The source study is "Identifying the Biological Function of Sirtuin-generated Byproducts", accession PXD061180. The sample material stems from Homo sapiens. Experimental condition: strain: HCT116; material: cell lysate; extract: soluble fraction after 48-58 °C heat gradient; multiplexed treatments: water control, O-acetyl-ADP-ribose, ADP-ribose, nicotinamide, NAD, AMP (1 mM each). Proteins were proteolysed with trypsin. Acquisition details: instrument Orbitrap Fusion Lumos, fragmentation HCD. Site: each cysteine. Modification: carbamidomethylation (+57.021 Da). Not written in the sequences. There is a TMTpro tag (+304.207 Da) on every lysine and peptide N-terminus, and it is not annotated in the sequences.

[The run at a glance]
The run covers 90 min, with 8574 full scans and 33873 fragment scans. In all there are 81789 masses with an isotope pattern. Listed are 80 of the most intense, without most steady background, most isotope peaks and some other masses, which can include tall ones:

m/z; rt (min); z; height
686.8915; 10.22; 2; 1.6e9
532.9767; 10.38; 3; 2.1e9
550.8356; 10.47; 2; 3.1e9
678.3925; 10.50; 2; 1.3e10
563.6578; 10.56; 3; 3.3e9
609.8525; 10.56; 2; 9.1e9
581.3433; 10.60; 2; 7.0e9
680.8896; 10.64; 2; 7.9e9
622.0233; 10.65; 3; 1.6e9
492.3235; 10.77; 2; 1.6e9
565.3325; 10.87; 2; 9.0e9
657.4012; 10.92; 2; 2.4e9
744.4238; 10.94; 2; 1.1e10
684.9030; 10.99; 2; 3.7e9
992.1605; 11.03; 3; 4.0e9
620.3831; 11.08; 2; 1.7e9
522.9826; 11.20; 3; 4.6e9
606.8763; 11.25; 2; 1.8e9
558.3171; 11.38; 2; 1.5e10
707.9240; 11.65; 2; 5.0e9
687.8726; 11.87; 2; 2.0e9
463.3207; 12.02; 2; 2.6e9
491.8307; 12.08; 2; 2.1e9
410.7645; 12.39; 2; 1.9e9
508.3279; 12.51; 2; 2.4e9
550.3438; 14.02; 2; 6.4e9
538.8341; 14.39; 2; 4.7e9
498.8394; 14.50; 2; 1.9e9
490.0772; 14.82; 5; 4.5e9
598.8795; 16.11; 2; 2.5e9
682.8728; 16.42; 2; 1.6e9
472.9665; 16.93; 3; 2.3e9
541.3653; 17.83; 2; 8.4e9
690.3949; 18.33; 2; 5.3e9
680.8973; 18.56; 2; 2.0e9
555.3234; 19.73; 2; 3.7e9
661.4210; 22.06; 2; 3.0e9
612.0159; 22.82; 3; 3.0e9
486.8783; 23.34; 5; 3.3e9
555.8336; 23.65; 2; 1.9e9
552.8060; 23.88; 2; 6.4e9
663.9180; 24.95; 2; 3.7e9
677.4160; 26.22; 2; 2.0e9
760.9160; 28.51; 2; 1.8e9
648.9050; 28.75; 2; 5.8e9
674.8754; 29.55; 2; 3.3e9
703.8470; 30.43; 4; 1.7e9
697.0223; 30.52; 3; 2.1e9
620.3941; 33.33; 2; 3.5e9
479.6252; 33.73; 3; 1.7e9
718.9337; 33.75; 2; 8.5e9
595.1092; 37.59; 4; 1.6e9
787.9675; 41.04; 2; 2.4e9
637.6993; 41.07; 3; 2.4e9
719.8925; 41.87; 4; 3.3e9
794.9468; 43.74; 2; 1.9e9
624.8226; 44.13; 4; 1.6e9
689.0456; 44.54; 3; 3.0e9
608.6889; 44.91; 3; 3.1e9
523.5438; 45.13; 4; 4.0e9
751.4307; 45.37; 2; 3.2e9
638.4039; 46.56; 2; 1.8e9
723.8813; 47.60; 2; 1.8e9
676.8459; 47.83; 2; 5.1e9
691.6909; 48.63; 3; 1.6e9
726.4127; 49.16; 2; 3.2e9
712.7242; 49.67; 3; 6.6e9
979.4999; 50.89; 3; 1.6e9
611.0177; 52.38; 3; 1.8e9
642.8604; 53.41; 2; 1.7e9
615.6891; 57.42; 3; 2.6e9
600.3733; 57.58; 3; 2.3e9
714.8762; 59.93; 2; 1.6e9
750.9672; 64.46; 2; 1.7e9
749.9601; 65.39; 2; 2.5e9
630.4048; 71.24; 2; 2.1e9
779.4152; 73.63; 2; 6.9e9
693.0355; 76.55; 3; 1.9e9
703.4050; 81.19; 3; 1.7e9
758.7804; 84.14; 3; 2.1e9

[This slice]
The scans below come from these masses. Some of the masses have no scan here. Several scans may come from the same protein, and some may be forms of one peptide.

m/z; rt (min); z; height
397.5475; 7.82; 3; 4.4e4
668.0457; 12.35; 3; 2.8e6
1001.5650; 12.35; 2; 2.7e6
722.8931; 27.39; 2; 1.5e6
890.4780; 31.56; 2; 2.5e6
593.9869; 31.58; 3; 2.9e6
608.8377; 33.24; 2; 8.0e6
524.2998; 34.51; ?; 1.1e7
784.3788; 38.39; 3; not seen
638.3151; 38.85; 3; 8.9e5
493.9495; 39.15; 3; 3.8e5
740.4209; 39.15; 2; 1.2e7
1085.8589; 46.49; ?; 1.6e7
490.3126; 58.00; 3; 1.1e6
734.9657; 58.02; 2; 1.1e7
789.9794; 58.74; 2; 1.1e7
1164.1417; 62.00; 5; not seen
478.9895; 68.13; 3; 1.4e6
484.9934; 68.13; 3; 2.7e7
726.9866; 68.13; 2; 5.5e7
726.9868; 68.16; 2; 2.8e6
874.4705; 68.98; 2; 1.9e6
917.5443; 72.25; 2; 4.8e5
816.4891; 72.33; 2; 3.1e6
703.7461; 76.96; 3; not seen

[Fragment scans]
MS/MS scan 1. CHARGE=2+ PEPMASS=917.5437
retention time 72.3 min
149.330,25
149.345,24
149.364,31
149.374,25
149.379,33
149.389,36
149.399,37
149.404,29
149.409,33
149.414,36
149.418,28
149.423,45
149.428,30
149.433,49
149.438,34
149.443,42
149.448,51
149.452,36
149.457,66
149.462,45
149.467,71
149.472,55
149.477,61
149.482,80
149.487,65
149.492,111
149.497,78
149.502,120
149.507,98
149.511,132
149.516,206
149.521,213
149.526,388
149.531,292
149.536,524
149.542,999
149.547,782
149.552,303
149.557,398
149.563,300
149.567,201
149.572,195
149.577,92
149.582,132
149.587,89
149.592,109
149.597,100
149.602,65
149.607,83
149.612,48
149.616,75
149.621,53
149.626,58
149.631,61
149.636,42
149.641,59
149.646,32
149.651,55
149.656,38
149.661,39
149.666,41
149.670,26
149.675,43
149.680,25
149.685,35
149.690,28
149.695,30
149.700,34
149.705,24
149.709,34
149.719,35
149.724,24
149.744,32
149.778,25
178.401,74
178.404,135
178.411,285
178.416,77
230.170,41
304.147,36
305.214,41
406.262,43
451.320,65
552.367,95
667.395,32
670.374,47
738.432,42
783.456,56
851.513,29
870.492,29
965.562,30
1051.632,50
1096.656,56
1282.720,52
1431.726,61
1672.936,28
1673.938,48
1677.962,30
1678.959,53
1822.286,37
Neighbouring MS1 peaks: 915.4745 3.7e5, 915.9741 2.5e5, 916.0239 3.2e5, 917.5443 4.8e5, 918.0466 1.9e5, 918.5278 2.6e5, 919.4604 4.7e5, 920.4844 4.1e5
Best hit: TTYISLLADTK
Estimated confidence: 90%
From: DNA-dependent protein kinase catalytic subunit (PRKDC, P78527)
Peak assignments: 552.367 -> y2 | 451.320 -> y1 | 783.456 -> b4 | 1096.656 -> b7 | 1282.720 -> b9 | 1051.632 -> y7 | 670.374 -> b3 | 406.262 -> b1 | 738.432 -> y4 | 305.214 -> tag ion | 667.395 -> y3 | 965.562 -> b6-18 | 870.492 -> b5 | 851.513 -> y5

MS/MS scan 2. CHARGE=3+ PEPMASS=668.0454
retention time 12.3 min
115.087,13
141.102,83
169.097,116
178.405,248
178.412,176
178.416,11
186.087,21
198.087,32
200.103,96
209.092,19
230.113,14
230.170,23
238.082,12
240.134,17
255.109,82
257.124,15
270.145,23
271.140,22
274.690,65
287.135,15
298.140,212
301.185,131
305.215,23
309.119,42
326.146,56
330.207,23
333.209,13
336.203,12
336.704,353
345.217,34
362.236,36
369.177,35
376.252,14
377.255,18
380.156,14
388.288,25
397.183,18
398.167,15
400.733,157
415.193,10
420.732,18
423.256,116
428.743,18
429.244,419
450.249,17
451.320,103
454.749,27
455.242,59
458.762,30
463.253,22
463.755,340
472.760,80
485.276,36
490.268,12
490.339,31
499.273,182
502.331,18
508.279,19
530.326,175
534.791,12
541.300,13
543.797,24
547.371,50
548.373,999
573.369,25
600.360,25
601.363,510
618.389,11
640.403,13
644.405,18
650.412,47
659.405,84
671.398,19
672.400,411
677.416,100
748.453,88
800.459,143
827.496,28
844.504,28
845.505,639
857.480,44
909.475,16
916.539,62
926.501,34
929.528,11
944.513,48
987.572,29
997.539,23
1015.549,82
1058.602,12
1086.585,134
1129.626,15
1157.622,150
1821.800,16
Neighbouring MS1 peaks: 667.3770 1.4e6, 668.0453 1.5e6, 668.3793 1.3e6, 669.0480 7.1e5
Best hit: GPAAAQGSAAAPAEPK
Estimated confidence: 99%
From: Ubiquilin-2 (UBQLN2, Q9UHD9)
Peak assignments: 548.373 -> y2 | 845.505 -> y5 | 601.363 -> b4 | 672.400 -> b5 | 298.140 -> PAE internal | 530.326 -> b3 | 1157.622 -> b11 | 800.459 -> b6 | 1086.585 -> b10 | 169.097 -> PA internal | 423.256 -> y5^2 | 451.320 -> y1 | 677.416 -> y3 | 200.103 -> AQ internal | 748.453 -> y4 | 659.405 -> y3-18 | 141.102 -> PA-28 internal | 1015.549 -> b9 | 274.690 -> y2^2 | 916.539 -> y6 | 944.513 -> b8 | 857.480 -> b7 | 362.236 -> b1 | 369.177 -> APAE internal | 926.501 -> b8-18 | 987.572 -> y7 | 827.496 -> y5-18 | 573.369 -> a4 | 305.215 -> tag ion | 997.539 -> b9-18 | 330.207 -> y3-18^2 | 271.140 -> AAQ internal | 186.087 -> QG internal | 644.405 -> a5 | 502.331 -> a3 | 240.134 -> PAA internal | 257.124 -> AQG internal | 1129.626 -> a11 | 287.135 -> GSAA internal | 230.113 -> SAA internal

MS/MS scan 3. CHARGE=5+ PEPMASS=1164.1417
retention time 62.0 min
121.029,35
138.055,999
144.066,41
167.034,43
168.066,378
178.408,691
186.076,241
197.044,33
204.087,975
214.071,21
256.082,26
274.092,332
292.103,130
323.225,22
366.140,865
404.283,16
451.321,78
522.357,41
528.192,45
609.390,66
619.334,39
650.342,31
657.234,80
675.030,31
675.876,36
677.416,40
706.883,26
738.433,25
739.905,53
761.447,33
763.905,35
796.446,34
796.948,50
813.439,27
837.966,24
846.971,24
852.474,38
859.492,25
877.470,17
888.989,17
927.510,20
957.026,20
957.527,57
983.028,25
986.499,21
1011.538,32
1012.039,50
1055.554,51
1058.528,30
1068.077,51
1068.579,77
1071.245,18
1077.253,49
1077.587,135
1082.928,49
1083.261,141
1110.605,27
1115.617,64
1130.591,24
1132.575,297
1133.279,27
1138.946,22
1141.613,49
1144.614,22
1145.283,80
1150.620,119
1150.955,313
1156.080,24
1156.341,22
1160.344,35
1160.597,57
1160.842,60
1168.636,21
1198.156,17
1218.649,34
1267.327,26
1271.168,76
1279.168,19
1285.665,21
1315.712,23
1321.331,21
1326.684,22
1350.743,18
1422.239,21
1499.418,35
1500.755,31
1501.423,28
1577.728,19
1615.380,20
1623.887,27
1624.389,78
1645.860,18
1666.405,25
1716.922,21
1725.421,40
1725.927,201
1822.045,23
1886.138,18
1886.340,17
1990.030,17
Best hit: unknown

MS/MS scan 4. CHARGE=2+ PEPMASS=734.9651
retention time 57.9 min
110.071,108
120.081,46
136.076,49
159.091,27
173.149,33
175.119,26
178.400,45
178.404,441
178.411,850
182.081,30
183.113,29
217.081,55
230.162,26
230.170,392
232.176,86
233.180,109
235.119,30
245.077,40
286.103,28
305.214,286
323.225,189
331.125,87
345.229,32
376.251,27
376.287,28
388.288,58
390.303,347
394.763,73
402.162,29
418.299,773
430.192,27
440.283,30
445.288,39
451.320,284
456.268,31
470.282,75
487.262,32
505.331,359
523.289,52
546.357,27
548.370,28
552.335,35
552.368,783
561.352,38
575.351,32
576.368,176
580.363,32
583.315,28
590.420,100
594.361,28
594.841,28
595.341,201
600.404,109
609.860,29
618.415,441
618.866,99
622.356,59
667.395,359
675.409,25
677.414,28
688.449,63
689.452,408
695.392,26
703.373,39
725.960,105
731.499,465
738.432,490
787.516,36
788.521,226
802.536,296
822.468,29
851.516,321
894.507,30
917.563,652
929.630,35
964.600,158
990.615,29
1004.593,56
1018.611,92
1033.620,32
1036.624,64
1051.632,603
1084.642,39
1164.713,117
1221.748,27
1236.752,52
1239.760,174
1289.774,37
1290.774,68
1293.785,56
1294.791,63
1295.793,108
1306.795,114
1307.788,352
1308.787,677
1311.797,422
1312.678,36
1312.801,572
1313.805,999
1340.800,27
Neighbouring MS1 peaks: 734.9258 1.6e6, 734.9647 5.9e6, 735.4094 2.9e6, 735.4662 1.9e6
Relative to scan 1, this peptide measures about 365.16 Da lighter. Recurring here: scan 1's y1, y2, y3, y4, y5 and y7. Shifted by that mass: that scan's b4 to 418.299 (b1 here), b5 to 505.331 (b2 here), b7 to 731.499 (b4 here), b9 to 917.563 (b6 here).
Best hit: ISLLADTK
Estimated confidence: 99%
From: DNA-dependent protein kinase catalytic subunit (PRKDC, P78527)
Peak assignments: 552.368 -> y2 | 418.299 -> b1 | 917.563 -> b6 | 1051.632 -> y7 | 738.432 -> y4 | 731.499 -> b4 | 618.415 -> b3 | 505.331 -> b2 | 667.395 -> y3 | 390.303 -> a1 | 851.516 -> y5 | 802.536 -> b5 | 305.214 -> tag ion | 451.320 -> y1 | 964.600 -> y6 | 600.404 -> b3-18 | 725.960 -> precursor-18^2 | 590.420 -> a3 | 1018.611 -> b7 | 217.081 -> DT internal | 1033.620 -> y7-18 | 990.615 -> a7

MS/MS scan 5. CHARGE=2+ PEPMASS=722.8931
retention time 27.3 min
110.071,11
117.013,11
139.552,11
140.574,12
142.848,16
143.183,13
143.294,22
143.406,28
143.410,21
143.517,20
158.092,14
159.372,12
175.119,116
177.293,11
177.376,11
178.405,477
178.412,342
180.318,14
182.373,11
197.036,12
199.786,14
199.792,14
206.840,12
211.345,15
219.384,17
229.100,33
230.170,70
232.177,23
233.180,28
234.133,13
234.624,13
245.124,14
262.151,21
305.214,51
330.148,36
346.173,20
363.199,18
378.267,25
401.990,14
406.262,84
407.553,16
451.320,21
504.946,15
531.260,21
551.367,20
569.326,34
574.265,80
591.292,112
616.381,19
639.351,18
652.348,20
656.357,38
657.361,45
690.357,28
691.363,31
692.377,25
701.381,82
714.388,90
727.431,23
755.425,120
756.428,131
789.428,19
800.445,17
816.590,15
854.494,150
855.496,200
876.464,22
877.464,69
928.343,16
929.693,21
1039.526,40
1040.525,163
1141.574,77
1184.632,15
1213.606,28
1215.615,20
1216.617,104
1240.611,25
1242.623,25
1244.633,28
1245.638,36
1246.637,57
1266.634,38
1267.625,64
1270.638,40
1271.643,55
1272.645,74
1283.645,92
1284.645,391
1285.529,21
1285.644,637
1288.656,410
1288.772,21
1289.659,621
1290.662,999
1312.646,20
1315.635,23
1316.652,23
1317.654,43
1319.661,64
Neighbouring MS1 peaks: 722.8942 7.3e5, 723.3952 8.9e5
Best hit: TYSVVPMTSR
Estimated confidence: 90%
From: DNA-dependent protein kinase catalytic subunit (PRKDC, P78527)
Peak assignments: 854.494 -> b5 | 755.425 -> b4 | 175.119 -> y1 | 591.292 -> y5 | 406.262 -> b1 | 574.265 -> y5-17 | 305.214 -> tag ion | 1039.526 -> y9 | 656.357 -> b3 | 569.326 -> b2 | 690.357 -> y6 | 378.267 -> a1 | 727.431 -> a4 | 876.464 -> y8 | 262.151 -> y2 | 346.173 -> y3-17 | 789.428 -> y7 | 363.199 -> y3 | 158.092 -> y1-17 | 245.124 -> y2-17

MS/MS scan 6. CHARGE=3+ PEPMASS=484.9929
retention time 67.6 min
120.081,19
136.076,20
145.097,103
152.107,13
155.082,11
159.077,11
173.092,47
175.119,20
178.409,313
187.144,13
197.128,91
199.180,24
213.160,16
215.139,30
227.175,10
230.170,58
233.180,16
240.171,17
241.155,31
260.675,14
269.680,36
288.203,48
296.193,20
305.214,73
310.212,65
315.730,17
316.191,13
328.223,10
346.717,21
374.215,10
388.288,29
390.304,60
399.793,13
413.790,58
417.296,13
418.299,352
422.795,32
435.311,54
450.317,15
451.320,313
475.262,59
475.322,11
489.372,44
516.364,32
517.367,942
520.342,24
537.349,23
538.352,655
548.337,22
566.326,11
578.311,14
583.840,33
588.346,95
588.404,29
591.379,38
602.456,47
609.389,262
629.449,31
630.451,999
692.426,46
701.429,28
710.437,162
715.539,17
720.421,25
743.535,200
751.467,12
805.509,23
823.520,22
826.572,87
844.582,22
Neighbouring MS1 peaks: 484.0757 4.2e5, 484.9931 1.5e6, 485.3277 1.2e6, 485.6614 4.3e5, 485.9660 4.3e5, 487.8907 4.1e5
Best hit: LVLLTASK
Estimated confidence: 99%
From: FLYWCH family member 2 (FLYWCH2, Q96CP2)
Peak assignments: 630.451 -> b3 | 517.367 -> b2 | 538.352 -> y2 | 418.299 -> b1 | 451.320 -> y1 | 609.389 -> y3 | 743.535 -> b4 | 710.437 -> y4 | 145.097 -> TA-28 internal | 197.128 -> LT-18 internal | 826.572 -> b5-18 | 305.214 -> tag ion | 310.212 -> LLT-18 internal | 390.304 -> a1 | 602.456 -> a3 | 173.092 -> TA internal | 692.426 -> y4-18 | 489.372 -> a2 | 591.379 -> y3-18 | 269.680 -> y2^2 | 215.139 -> LT internal | 520.342 -> y2-18 | 199.180 -> LL-28 internal | 805.509 -> y5-18 | 844.582 -> b5 | 823.520 -> y5 | 346.717 -> y4-18^2 | 296.193 -> y3-18^2 | 715.539 -> a4 | 213.160 -> VL internal | 260.675 -> y2-18^2 | 187.144 -> LT-28 internal | 159.077 -> AS internal | 155.082 -> TA-18 internal | 328.223 -> LLT internal | 227.175 -> LL internal

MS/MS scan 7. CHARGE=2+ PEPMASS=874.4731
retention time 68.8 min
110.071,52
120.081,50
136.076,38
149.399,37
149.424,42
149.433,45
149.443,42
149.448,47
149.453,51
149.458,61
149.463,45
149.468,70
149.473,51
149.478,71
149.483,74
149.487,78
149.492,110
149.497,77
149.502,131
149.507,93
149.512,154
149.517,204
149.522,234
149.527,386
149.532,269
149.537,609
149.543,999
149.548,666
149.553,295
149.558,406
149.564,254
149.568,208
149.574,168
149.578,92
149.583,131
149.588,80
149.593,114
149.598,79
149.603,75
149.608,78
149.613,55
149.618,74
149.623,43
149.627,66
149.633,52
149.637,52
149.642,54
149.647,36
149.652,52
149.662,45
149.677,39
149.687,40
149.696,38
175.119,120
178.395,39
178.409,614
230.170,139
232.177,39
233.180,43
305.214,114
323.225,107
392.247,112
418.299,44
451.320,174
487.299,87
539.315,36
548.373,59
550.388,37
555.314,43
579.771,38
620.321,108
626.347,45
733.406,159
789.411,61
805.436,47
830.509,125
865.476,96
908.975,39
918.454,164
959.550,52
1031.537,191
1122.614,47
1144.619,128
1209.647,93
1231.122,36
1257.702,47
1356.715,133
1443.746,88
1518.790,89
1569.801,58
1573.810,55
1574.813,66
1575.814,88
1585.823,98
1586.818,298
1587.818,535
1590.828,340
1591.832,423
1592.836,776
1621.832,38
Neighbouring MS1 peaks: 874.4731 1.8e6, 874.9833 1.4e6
Best hit: SFSYELILQSTR
Estimated confidence: 90%
From: DNA-dependent protein kinase catalytic subunit (PRKDC, P78527)
Peak assignments: 1031.537 -> b6 | 918.454 -> b5 | 1356.715 -> y11 | 1144.619 -> b7 | 830.509 -> y7 | 175.119 -> y1 | 305.214 -> tag ion | 392.247 -> b1 | 865.476 -> precursor-18^2 | 1209.647 -> y10 | 789.411 -> b4 | 959.550 -> y8 | 120.081 -> imm. F | 1257.702 -> b8 | 1122.614 -> y9 | 626.347 -> b3 | 136.076 -> imm. Y | 539.315 -> b2

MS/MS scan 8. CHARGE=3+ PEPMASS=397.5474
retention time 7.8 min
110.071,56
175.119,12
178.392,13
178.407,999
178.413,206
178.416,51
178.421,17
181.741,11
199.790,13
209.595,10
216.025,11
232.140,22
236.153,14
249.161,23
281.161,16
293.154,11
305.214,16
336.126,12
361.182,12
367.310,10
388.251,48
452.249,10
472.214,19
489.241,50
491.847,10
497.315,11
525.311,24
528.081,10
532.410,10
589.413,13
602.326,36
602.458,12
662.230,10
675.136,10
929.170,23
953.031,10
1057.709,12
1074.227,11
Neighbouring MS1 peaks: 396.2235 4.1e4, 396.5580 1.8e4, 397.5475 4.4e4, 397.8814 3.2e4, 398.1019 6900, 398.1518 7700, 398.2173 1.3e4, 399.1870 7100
Best hit: M(ox)HLQEGR
Estimated confidence: 90%
From: Formin-binding protein 1-like (FNBP1L, Q5T0N5)
Peak assignments: 110.071 -> imm. H | 489.241 -> y4 | 602.326 -> y5 | 525.311 -> b2-64 | 232.140 -> y2 | 472.214 -> y4-17 | 305.214 -> tag ion | 175.119 -> y1 | 361.182 -> y3 | 293.154 -> y5-17^2 | 452.249 -> b1

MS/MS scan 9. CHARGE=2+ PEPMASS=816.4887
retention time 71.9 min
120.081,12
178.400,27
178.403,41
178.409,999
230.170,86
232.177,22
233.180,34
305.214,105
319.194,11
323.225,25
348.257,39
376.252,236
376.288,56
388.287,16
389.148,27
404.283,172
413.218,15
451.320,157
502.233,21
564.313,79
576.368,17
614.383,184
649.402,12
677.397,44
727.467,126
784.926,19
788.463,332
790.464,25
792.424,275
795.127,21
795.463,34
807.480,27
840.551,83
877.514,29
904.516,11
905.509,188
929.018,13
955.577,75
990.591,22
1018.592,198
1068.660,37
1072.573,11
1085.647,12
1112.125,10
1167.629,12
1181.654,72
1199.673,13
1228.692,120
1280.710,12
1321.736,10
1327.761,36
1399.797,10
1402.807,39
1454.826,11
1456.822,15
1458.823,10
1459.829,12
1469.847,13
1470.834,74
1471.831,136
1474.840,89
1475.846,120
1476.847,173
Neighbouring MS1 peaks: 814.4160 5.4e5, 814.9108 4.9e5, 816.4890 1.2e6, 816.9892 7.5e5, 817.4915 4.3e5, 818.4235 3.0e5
Best hit: VCLDIIYK
Estimated confidence: 99%
From: DNA-dependent protein kinase catalytic subunit (PRKDC, P78527)
Peak assignments: 792.424 -> b4 | 1018.592 -> b6 | 905.509 -> b5 | 614.383 -> y2 | 404.283 -> b1 | 451.320 -> y1 | 727.467 -> y3 | 1228.692 -> y7 | 305.214 -> tag ion | 840.551 -> y4 | 564.313 -> b2 | 955.577 -> y5 | 1181.654 -> b7 | 376.288 -> a1 | 677.397 -> b3 | 1068.660 -> y6 | 877.514 -> a5 | 389.148 -> CLD internal | 807.480 -> precursor-18^2 | 990.591 -> a6 | 502.233 -> CLDI internal | 649.402 -> a3

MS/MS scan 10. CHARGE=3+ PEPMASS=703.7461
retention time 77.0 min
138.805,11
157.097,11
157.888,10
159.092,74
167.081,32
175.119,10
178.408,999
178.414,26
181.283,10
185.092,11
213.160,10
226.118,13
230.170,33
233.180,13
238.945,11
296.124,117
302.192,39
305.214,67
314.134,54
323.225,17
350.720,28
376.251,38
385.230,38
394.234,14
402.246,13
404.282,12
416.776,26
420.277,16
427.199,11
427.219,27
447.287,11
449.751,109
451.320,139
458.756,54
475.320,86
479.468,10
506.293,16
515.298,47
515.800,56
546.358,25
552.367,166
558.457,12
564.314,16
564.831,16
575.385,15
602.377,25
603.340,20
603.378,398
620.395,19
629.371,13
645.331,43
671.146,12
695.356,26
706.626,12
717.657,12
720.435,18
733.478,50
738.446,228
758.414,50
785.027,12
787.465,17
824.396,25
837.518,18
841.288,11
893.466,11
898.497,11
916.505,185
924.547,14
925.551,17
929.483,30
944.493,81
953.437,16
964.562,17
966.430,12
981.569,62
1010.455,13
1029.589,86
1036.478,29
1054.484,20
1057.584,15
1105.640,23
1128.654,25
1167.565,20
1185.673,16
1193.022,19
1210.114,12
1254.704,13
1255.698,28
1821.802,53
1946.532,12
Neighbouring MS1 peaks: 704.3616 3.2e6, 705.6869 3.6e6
Best hit: AVQPSELVGSVWTK
Estimated confidence: 99%
From: Son of sevenless homolog 1 (SOS1, Q07889)
Peak assignments: 603.378 -> b3 | 738.446 -> y3 | 916.505 -> b6 | 552.367 -> y2 | 451.320 -> y1 | 296.124 -> PSE-18 internal | 475.320 -> b2 | 1029.589 -> b7 | 159.092 -> imm. W | 305.214 -> tag ion | 981.569 -> y6 | 314.134 -> PSE internal | 376.251 -> b1 | 427.219 -> PSEL internal | 1128.654 -> b8 | 837.518 -> y4 | 720.435 -> y3-18 | 787.465 -> b5 | 1185.673 -> b9 | 575.385 -> a3 | 924.547 -> y5 | 1254.704 -> b10-18 | 898.497 -> b6-18

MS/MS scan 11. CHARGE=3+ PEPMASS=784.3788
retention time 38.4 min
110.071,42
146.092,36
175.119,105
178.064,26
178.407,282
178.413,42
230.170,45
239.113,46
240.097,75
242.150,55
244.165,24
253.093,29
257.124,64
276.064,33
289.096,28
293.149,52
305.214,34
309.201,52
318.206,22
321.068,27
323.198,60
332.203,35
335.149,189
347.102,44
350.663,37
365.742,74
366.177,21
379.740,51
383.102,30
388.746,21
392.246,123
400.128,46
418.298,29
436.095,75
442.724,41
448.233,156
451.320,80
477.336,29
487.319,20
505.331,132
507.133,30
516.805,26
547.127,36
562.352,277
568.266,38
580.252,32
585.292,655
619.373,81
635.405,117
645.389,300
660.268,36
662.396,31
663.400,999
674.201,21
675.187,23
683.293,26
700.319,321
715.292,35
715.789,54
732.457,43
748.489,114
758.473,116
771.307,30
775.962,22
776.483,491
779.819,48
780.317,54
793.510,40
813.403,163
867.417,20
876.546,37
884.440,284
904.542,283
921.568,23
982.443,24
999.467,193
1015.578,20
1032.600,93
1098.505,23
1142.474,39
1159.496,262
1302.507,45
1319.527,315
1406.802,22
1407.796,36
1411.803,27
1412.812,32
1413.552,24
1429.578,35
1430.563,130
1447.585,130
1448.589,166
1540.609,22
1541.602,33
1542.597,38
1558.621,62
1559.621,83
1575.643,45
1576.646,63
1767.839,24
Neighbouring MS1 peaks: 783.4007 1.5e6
Best hit: SLGTIQQCCDAIDHLCR
Estimated confidence: 99%
From: DNA-dependent protein kinase catalytic subunit (PRKDC, P78527)
Peak assignments: 663.400 -> b4 | 585.292 -> y4 | 776.483 -> b5 | 700.319 -> y5 | 1319.527 -> y10 | 645.389 -> b4-18 | 884.440 -> y7 | 904.542 -> b6 | 562.352 -> b3 | 1159.496 -> y9 | 999.467 -> y8 | 335.149 -> y2 | 1448.589 -> y11 M+1 | 813.403 -> y6 | 448.233 -> y3 | 505.331 -> b2 | 1447.585 -> y11 | 1430.563 -> y11-17 | 392.246 -> b1 | 635.405 -> a4 | 758.473 -> b5-18 | 748.489 -> a5 | 175.119 -> y1 | 1032.600 -> b7 | 1559.621 -> y12-17 M+1 | 436.095 -> CCD internal | 257.124 -> QQ internal | 1576.646 -> y12 M+1 | 1558.621 -> y12-17 | 242.150 -> IQ internal | 780.317 -> y12-17^2 M+1 | 715.789 -> y11-17^2 | 293.149 -> y4^2 | 779.819 -> y12-17^2 | 1575.643 -> y12 | 1302.507 -> y10-17 | 347.102 -> CDA internal | 110.071 -> imm. H | 442.724 -> y7^2 | 1142.474 -> y9-17 | 568.266 -> y4-17 | 350.663 -> y5^2 | 876.546 -> a6 | 660.268 -> y10^2 | 715.292 -> y11-18^2 | 1429.578 -> y11-18 | 305.214 -> tag ion | 276.064 -> CD internal | 580.252 -> y9^2 | 507.133 -> CCDA internal | 477.336 -> a2 | 253.093 -> DH internal | 289.096 -> QC internal | 321.068 -> CC internal | 683.293 -> y5-17 | 982.443 -> y8-17 | 366.177 -> IDH internal | 1015.578 -> b7-17 | 487.319 -> b2-18 | 867.417 -> y7-17

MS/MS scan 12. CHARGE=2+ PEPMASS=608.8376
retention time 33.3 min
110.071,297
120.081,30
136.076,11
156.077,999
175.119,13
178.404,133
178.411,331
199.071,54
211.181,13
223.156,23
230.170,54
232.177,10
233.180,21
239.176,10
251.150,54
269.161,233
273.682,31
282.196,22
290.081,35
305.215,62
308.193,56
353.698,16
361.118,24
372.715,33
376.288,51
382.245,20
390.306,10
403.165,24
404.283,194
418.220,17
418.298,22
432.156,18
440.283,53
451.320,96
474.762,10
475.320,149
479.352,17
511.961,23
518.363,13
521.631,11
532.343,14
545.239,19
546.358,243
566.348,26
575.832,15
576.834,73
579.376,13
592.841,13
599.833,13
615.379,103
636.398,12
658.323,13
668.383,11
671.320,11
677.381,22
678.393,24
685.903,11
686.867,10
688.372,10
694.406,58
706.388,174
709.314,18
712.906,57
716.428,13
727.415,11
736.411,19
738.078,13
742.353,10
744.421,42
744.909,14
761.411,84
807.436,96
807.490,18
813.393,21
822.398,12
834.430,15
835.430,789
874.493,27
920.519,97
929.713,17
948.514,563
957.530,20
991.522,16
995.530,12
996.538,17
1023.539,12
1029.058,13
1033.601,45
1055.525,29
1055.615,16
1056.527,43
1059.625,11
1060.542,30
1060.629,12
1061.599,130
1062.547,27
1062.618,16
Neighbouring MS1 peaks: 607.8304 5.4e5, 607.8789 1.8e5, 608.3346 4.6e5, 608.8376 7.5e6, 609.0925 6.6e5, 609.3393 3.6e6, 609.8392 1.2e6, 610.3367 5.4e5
Best hit: VAACELLH
Estimated confidence: 99%
From: DNA-dependent protein kinase catalytic subunit (PRKDC, P78527)
Peak assignments: 156.077 -> y1 | 835.430 -> b5 | 948.514 -> b6 | 110.071 -> imm. H | 546.358 -> b3 | 269.161 -> y2 | 404.283 -> b1 | 706.388 -> b4 | 475.320 -> b2 | 1061.599 -> b7 | 920.519 -> a6 | 807.436 -> a5 | 305.215 -> tag ion | 251.150 -> y2-18 | 376.288 -> a1 | 1033.601 -> a7 | 290.081 -> CE internal | 403.165 -> CEL internal | 678.393 -> a4 | 361.118 -> ACE internal | 813.393 -> y7 | 382.245 -> y3 | 432.156 -> AACE internal | 518.363 -> a3 | 599.833 -> precursor-18^2 | 671.320 -> y5 | 742.353 -> y6 | 688.372 -> b4-18

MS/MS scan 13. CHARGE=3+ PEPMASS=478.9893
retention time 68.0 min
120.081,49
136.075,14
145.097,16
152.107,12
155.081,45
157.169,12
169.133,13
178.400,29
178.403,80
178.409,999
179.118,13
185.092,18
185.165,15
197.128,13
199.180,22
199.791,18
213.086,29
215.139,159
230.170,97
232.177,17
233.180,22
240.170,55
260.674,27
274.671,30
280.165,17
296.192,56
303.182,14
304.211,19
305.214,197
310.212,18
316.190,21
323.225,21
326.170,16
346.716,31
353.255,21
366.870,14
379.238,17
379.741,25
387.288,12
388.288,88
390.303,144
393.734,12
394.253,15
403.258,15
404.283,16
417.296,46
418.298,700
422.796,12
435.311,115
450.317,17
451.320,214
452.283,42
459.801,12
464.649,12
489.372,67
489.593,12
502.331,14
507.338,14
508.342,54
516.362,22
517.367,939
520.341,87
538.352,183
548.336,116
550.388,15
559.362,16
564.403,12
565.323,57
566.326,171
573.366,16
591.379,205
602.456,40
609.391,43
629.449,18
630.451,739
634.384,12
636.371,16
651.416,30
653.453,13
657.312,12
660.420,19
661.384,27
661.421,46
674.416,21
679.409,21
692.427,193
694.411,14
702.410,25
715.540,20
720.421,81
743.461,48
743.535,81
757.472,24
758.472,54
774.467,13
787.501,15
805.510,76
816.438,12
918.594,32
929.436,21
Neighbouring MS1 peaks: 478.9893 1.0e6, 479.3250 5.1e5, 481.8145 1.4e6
Best hit: unknown

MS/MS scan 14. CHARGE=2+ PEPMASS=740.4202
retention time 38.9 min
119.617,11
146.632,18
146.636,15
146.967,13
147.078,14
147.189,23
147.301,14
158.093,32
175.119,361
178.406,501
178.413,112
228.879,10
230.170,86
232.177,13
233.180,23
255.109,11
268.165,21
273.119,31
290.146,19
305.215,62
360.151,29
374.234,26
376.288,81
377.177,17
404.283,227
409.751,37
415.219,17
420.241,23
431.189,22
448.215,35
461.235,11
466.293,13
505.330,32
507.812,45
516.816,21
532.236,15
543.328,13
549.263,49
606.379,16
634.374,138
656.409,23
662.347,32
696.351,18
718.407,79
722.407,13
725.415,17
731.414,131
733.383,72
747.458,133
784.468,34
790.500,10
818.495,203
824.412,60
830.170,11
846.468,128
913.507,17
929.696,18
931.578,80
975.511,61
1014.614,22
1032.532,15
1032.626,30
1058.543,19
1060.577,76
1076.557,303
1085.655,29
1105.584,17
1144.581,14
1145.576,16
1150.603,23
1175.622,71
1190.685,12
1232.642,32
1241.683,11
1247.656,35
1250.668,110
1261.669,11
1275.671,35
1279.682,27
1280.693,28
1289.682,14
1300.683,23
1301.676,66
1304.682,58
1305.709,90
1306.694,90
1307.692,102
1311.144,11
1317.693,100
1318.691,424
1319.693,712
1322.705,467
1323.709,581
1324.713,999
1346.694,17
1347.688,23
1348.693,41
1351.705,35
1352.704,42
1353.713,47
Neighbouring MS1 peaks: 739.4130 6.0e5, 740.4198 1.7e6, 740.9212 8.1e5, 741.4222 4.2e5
Best hit: VTELALTASDR
Estimated confidence: 99%
From: DNA-dependent protein kinase catalytic subunit (PRKDC, P78527)
Peak assignments: 175.119 -> y1 | 1076.557 -> y10 | 404.283 -> b1 | 818.495 -> b5 | 634.374 -> b3 | 747.458 -> b4 | 731.414 -> precursor-18^2 | 846.468 -> y8 | 376.288 -> a1 | 931.578 -> b6 | 733.383 -> y7 | 305.215 -> tag ion | 975.511 -> y9 | 549.263 -> y5 | 448.215 -> y4 | 158.093 -> y1-17 | 505.330 -> b2 | 662.347 -> y6 | 273.119 -> y2-17 | 1032.626 -> b7 | 1085.655 -> b8-18 | 360.151 -> y3-17 | 1014.614 -> b7-18 | 431.189 -> y4-17 | 290.146 -> y2 | 1058.543 -> y10-18 | 377.177 -> y3 | 415.219 -> TELA internal | 606.379 -> a3 | 532.236 -> y5-17 | 1190.685 -> b9 | 790.500 -> a5

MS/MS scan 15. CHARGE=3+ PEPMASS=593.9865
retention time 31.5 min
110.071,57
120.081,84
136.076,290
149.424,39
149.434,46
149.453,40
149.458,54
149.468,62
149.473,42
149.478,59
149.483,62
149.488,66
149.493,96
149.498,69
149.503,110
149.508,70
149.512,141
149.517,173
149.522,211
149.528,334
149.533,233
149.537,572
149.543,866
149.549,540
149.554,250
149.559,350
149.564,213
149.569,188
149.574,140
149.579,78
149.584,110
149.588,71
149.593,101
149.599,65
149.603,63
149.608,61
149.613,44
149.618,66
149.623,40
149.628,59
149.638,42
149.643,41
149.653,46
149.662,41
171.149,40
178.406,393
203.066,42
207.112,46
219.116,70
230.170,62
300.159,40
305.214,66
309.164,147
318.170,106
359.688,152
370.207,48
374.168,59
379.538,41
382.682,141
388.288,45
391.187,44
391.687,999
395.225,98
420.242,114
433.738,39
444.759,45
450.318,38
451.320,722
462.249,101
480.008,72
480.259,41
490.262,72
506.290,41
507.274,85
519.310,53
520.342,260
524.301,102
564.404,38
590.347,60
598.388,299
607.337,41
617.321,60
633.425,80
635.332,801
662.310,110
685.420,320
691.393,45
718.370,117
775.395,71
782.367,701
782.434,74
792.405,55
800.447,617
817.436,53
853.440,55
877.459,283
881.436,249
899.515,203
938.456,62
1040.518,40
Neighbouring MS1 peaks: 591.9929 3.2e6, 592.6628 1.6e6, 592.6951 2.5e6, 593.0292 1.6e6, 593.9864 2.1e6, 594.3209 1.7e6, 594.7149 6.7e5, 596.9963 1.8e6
Best hit: DSQM(ox)VVDSFK
Estimated confidence: 99%
From: Formin-binding protein 1-like (FNBP1L, Q5T0N5)
Peak assignments: 635.332 -> b3 | 451.320 -> y1 | 782.367 -> b4 | 800.447 -> y4 | 685.420 -> y3 | 598.388 -> y2 | 881.436 -> b5 | 899.515 -> y5 | 718.370 -> b4-64 | 420.242 -> b1 | 507.274 -> b2 | 120.081 -> imm. F | 782.434 -> y4-18 | 305.214 -> tag ion | 617.321 -> b3-18 | 853.440 -> a5 | 817.436 -> b5-64 | 607.337 -> a3

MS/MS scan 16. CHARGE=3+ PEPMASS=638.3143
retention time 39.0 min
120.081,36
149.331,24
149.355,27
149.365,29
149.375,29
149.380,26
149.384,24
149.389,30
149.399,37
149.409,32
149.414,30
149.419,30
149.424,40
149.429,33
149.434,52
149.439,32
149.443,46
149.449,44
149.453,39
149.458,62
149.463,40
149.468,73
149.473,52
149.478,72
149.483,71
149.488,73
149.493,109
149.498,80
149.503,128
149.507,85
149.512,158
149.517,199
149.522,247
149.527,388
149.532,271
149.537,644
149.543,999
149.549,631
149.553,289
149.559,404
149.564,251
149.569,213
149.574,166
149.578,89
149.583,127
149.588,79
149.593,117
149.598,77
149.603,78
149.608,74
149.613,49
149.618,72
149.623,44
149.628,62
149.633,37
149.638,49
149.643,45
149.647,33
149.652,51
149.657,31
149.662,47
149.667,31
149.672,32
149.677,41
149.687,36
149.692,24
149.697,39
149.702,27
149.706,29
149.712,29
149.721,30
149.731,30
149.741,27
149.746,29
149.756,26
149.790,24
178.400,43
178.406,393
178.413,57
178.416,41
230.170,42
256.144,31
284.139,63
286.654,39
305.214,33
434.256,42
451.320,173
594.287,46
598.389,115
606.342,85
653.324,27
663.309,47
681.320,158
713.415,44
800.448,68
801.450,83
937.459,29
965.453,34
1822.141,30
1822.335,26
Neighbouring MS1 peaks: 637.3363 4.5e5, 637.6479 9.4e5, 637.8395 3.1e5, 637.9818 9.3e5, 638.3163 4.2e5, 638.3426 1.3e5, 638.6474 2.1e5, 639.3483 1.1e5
Best hit: ECSPWM(ox)SDFK picked at isotope +2
Estimated confidence: 70%
Close rivals: ECSPW(ox)MSDFK picked at isotope +2 (prob. 10%)
The site of the modification is ambiguous.
From: DNA-dependent protein kinase catalytic subunit (PRKDC, P78527), if the peptide is right
Peak assignments, assuming the first: 451.320 -> y1 | 681.320 -> b3 | 598.389 -> y2 | 801.450 -> y4 M+1 | 800.448 -> y4 | 663.309 -> b3-18 | 594.287 -> b2 | 713.415 -> y3 | 434.256 -> b1 | 120.081 -> imm. F | 305.214 -> tag ion | 653.324 -> a3

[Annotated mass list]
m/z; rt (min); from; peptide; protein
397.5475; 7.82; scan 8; M(ox)HLQEGR; FNBP1L
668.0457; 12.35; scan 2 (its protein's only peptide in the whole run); GPAAAQGSAAAPAEPK; UBQLN2 (rests on one peptide)
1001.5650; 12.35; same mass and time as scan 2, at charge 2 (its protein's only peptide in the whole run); GPAAAQGSAAAPAEPK; UBQLN2 (rests on one peptide)
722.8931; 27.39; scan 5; TYSVVPMTSR; PRKDC
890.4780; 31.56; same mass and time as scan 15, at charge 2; DSQM(ox)VVDSFK; FNBP1L
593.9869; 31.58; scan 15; DSQM(ox)VVDSFK; FNBP1L
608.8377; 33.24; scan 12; VAACELLH; PRKDC
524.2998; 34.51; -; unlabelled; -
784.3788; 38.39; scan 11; SLGTIQQCCDAIDHLCR; PRKDC
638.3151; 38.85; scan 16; ECSPWM(ox)SDFK picked at isotope +2 (uncertain); PRKDC, if the peptide is right
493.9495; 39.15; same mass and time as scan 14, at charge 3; VTELALTASDR; PRKDC
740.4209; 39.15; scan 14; VTELALTASDR; PRKDC
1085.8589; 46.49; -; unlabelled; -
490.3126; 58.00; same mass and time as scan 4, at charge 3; ISLLADTK; PRKDC
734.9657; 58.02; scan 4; ISLLADTK; PRKDC
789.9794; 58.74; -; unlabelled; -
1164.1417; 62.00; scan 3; unlabelled; -
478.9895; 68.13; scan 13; unlabelled; -
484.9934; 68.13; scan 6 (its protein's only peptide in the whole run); LVLLTASK; FLYWCH2 (rests on one peptide)
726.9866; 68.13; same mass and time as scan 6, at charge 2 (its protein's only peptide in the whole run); LVLLTASK; FLYWCH2 (rests on one peptide)
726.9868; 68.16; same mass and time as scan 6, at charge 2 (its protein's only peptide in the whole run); LVLLTASK; FLYWCH2 (rests on one peptide)
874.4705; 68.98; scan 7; SFSYELILQSTR; PRKDC
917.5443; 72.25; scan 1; TTYISLLADTK; PRKDC
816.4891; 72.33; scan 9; VCLDIIYK; PRKDC
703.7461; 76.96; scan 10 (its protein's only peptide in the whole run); AVQPSELVGSVWTK; SOS1 (rests on one peptide)

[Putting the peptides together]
- Scans 1, 4, 5, 7, 9, 11, 12 and 14: 8 peptides of DNA-dependent protein kinase catalytic subunit (PRKDC, P78527). These scans cover residues 648-659, 914-924, 928-935, 1120-1136, 1673-1683, 2434-2441 and 3790-3799 of its 4128 residues. Scan 16 may belong here too.
- Scans 8 and 15: 2 peptides of Formin-binding protein 1-like (FNBP1L, Q5T0N5). These scans cover residues 114-120 and 263-272 of its 605 residues.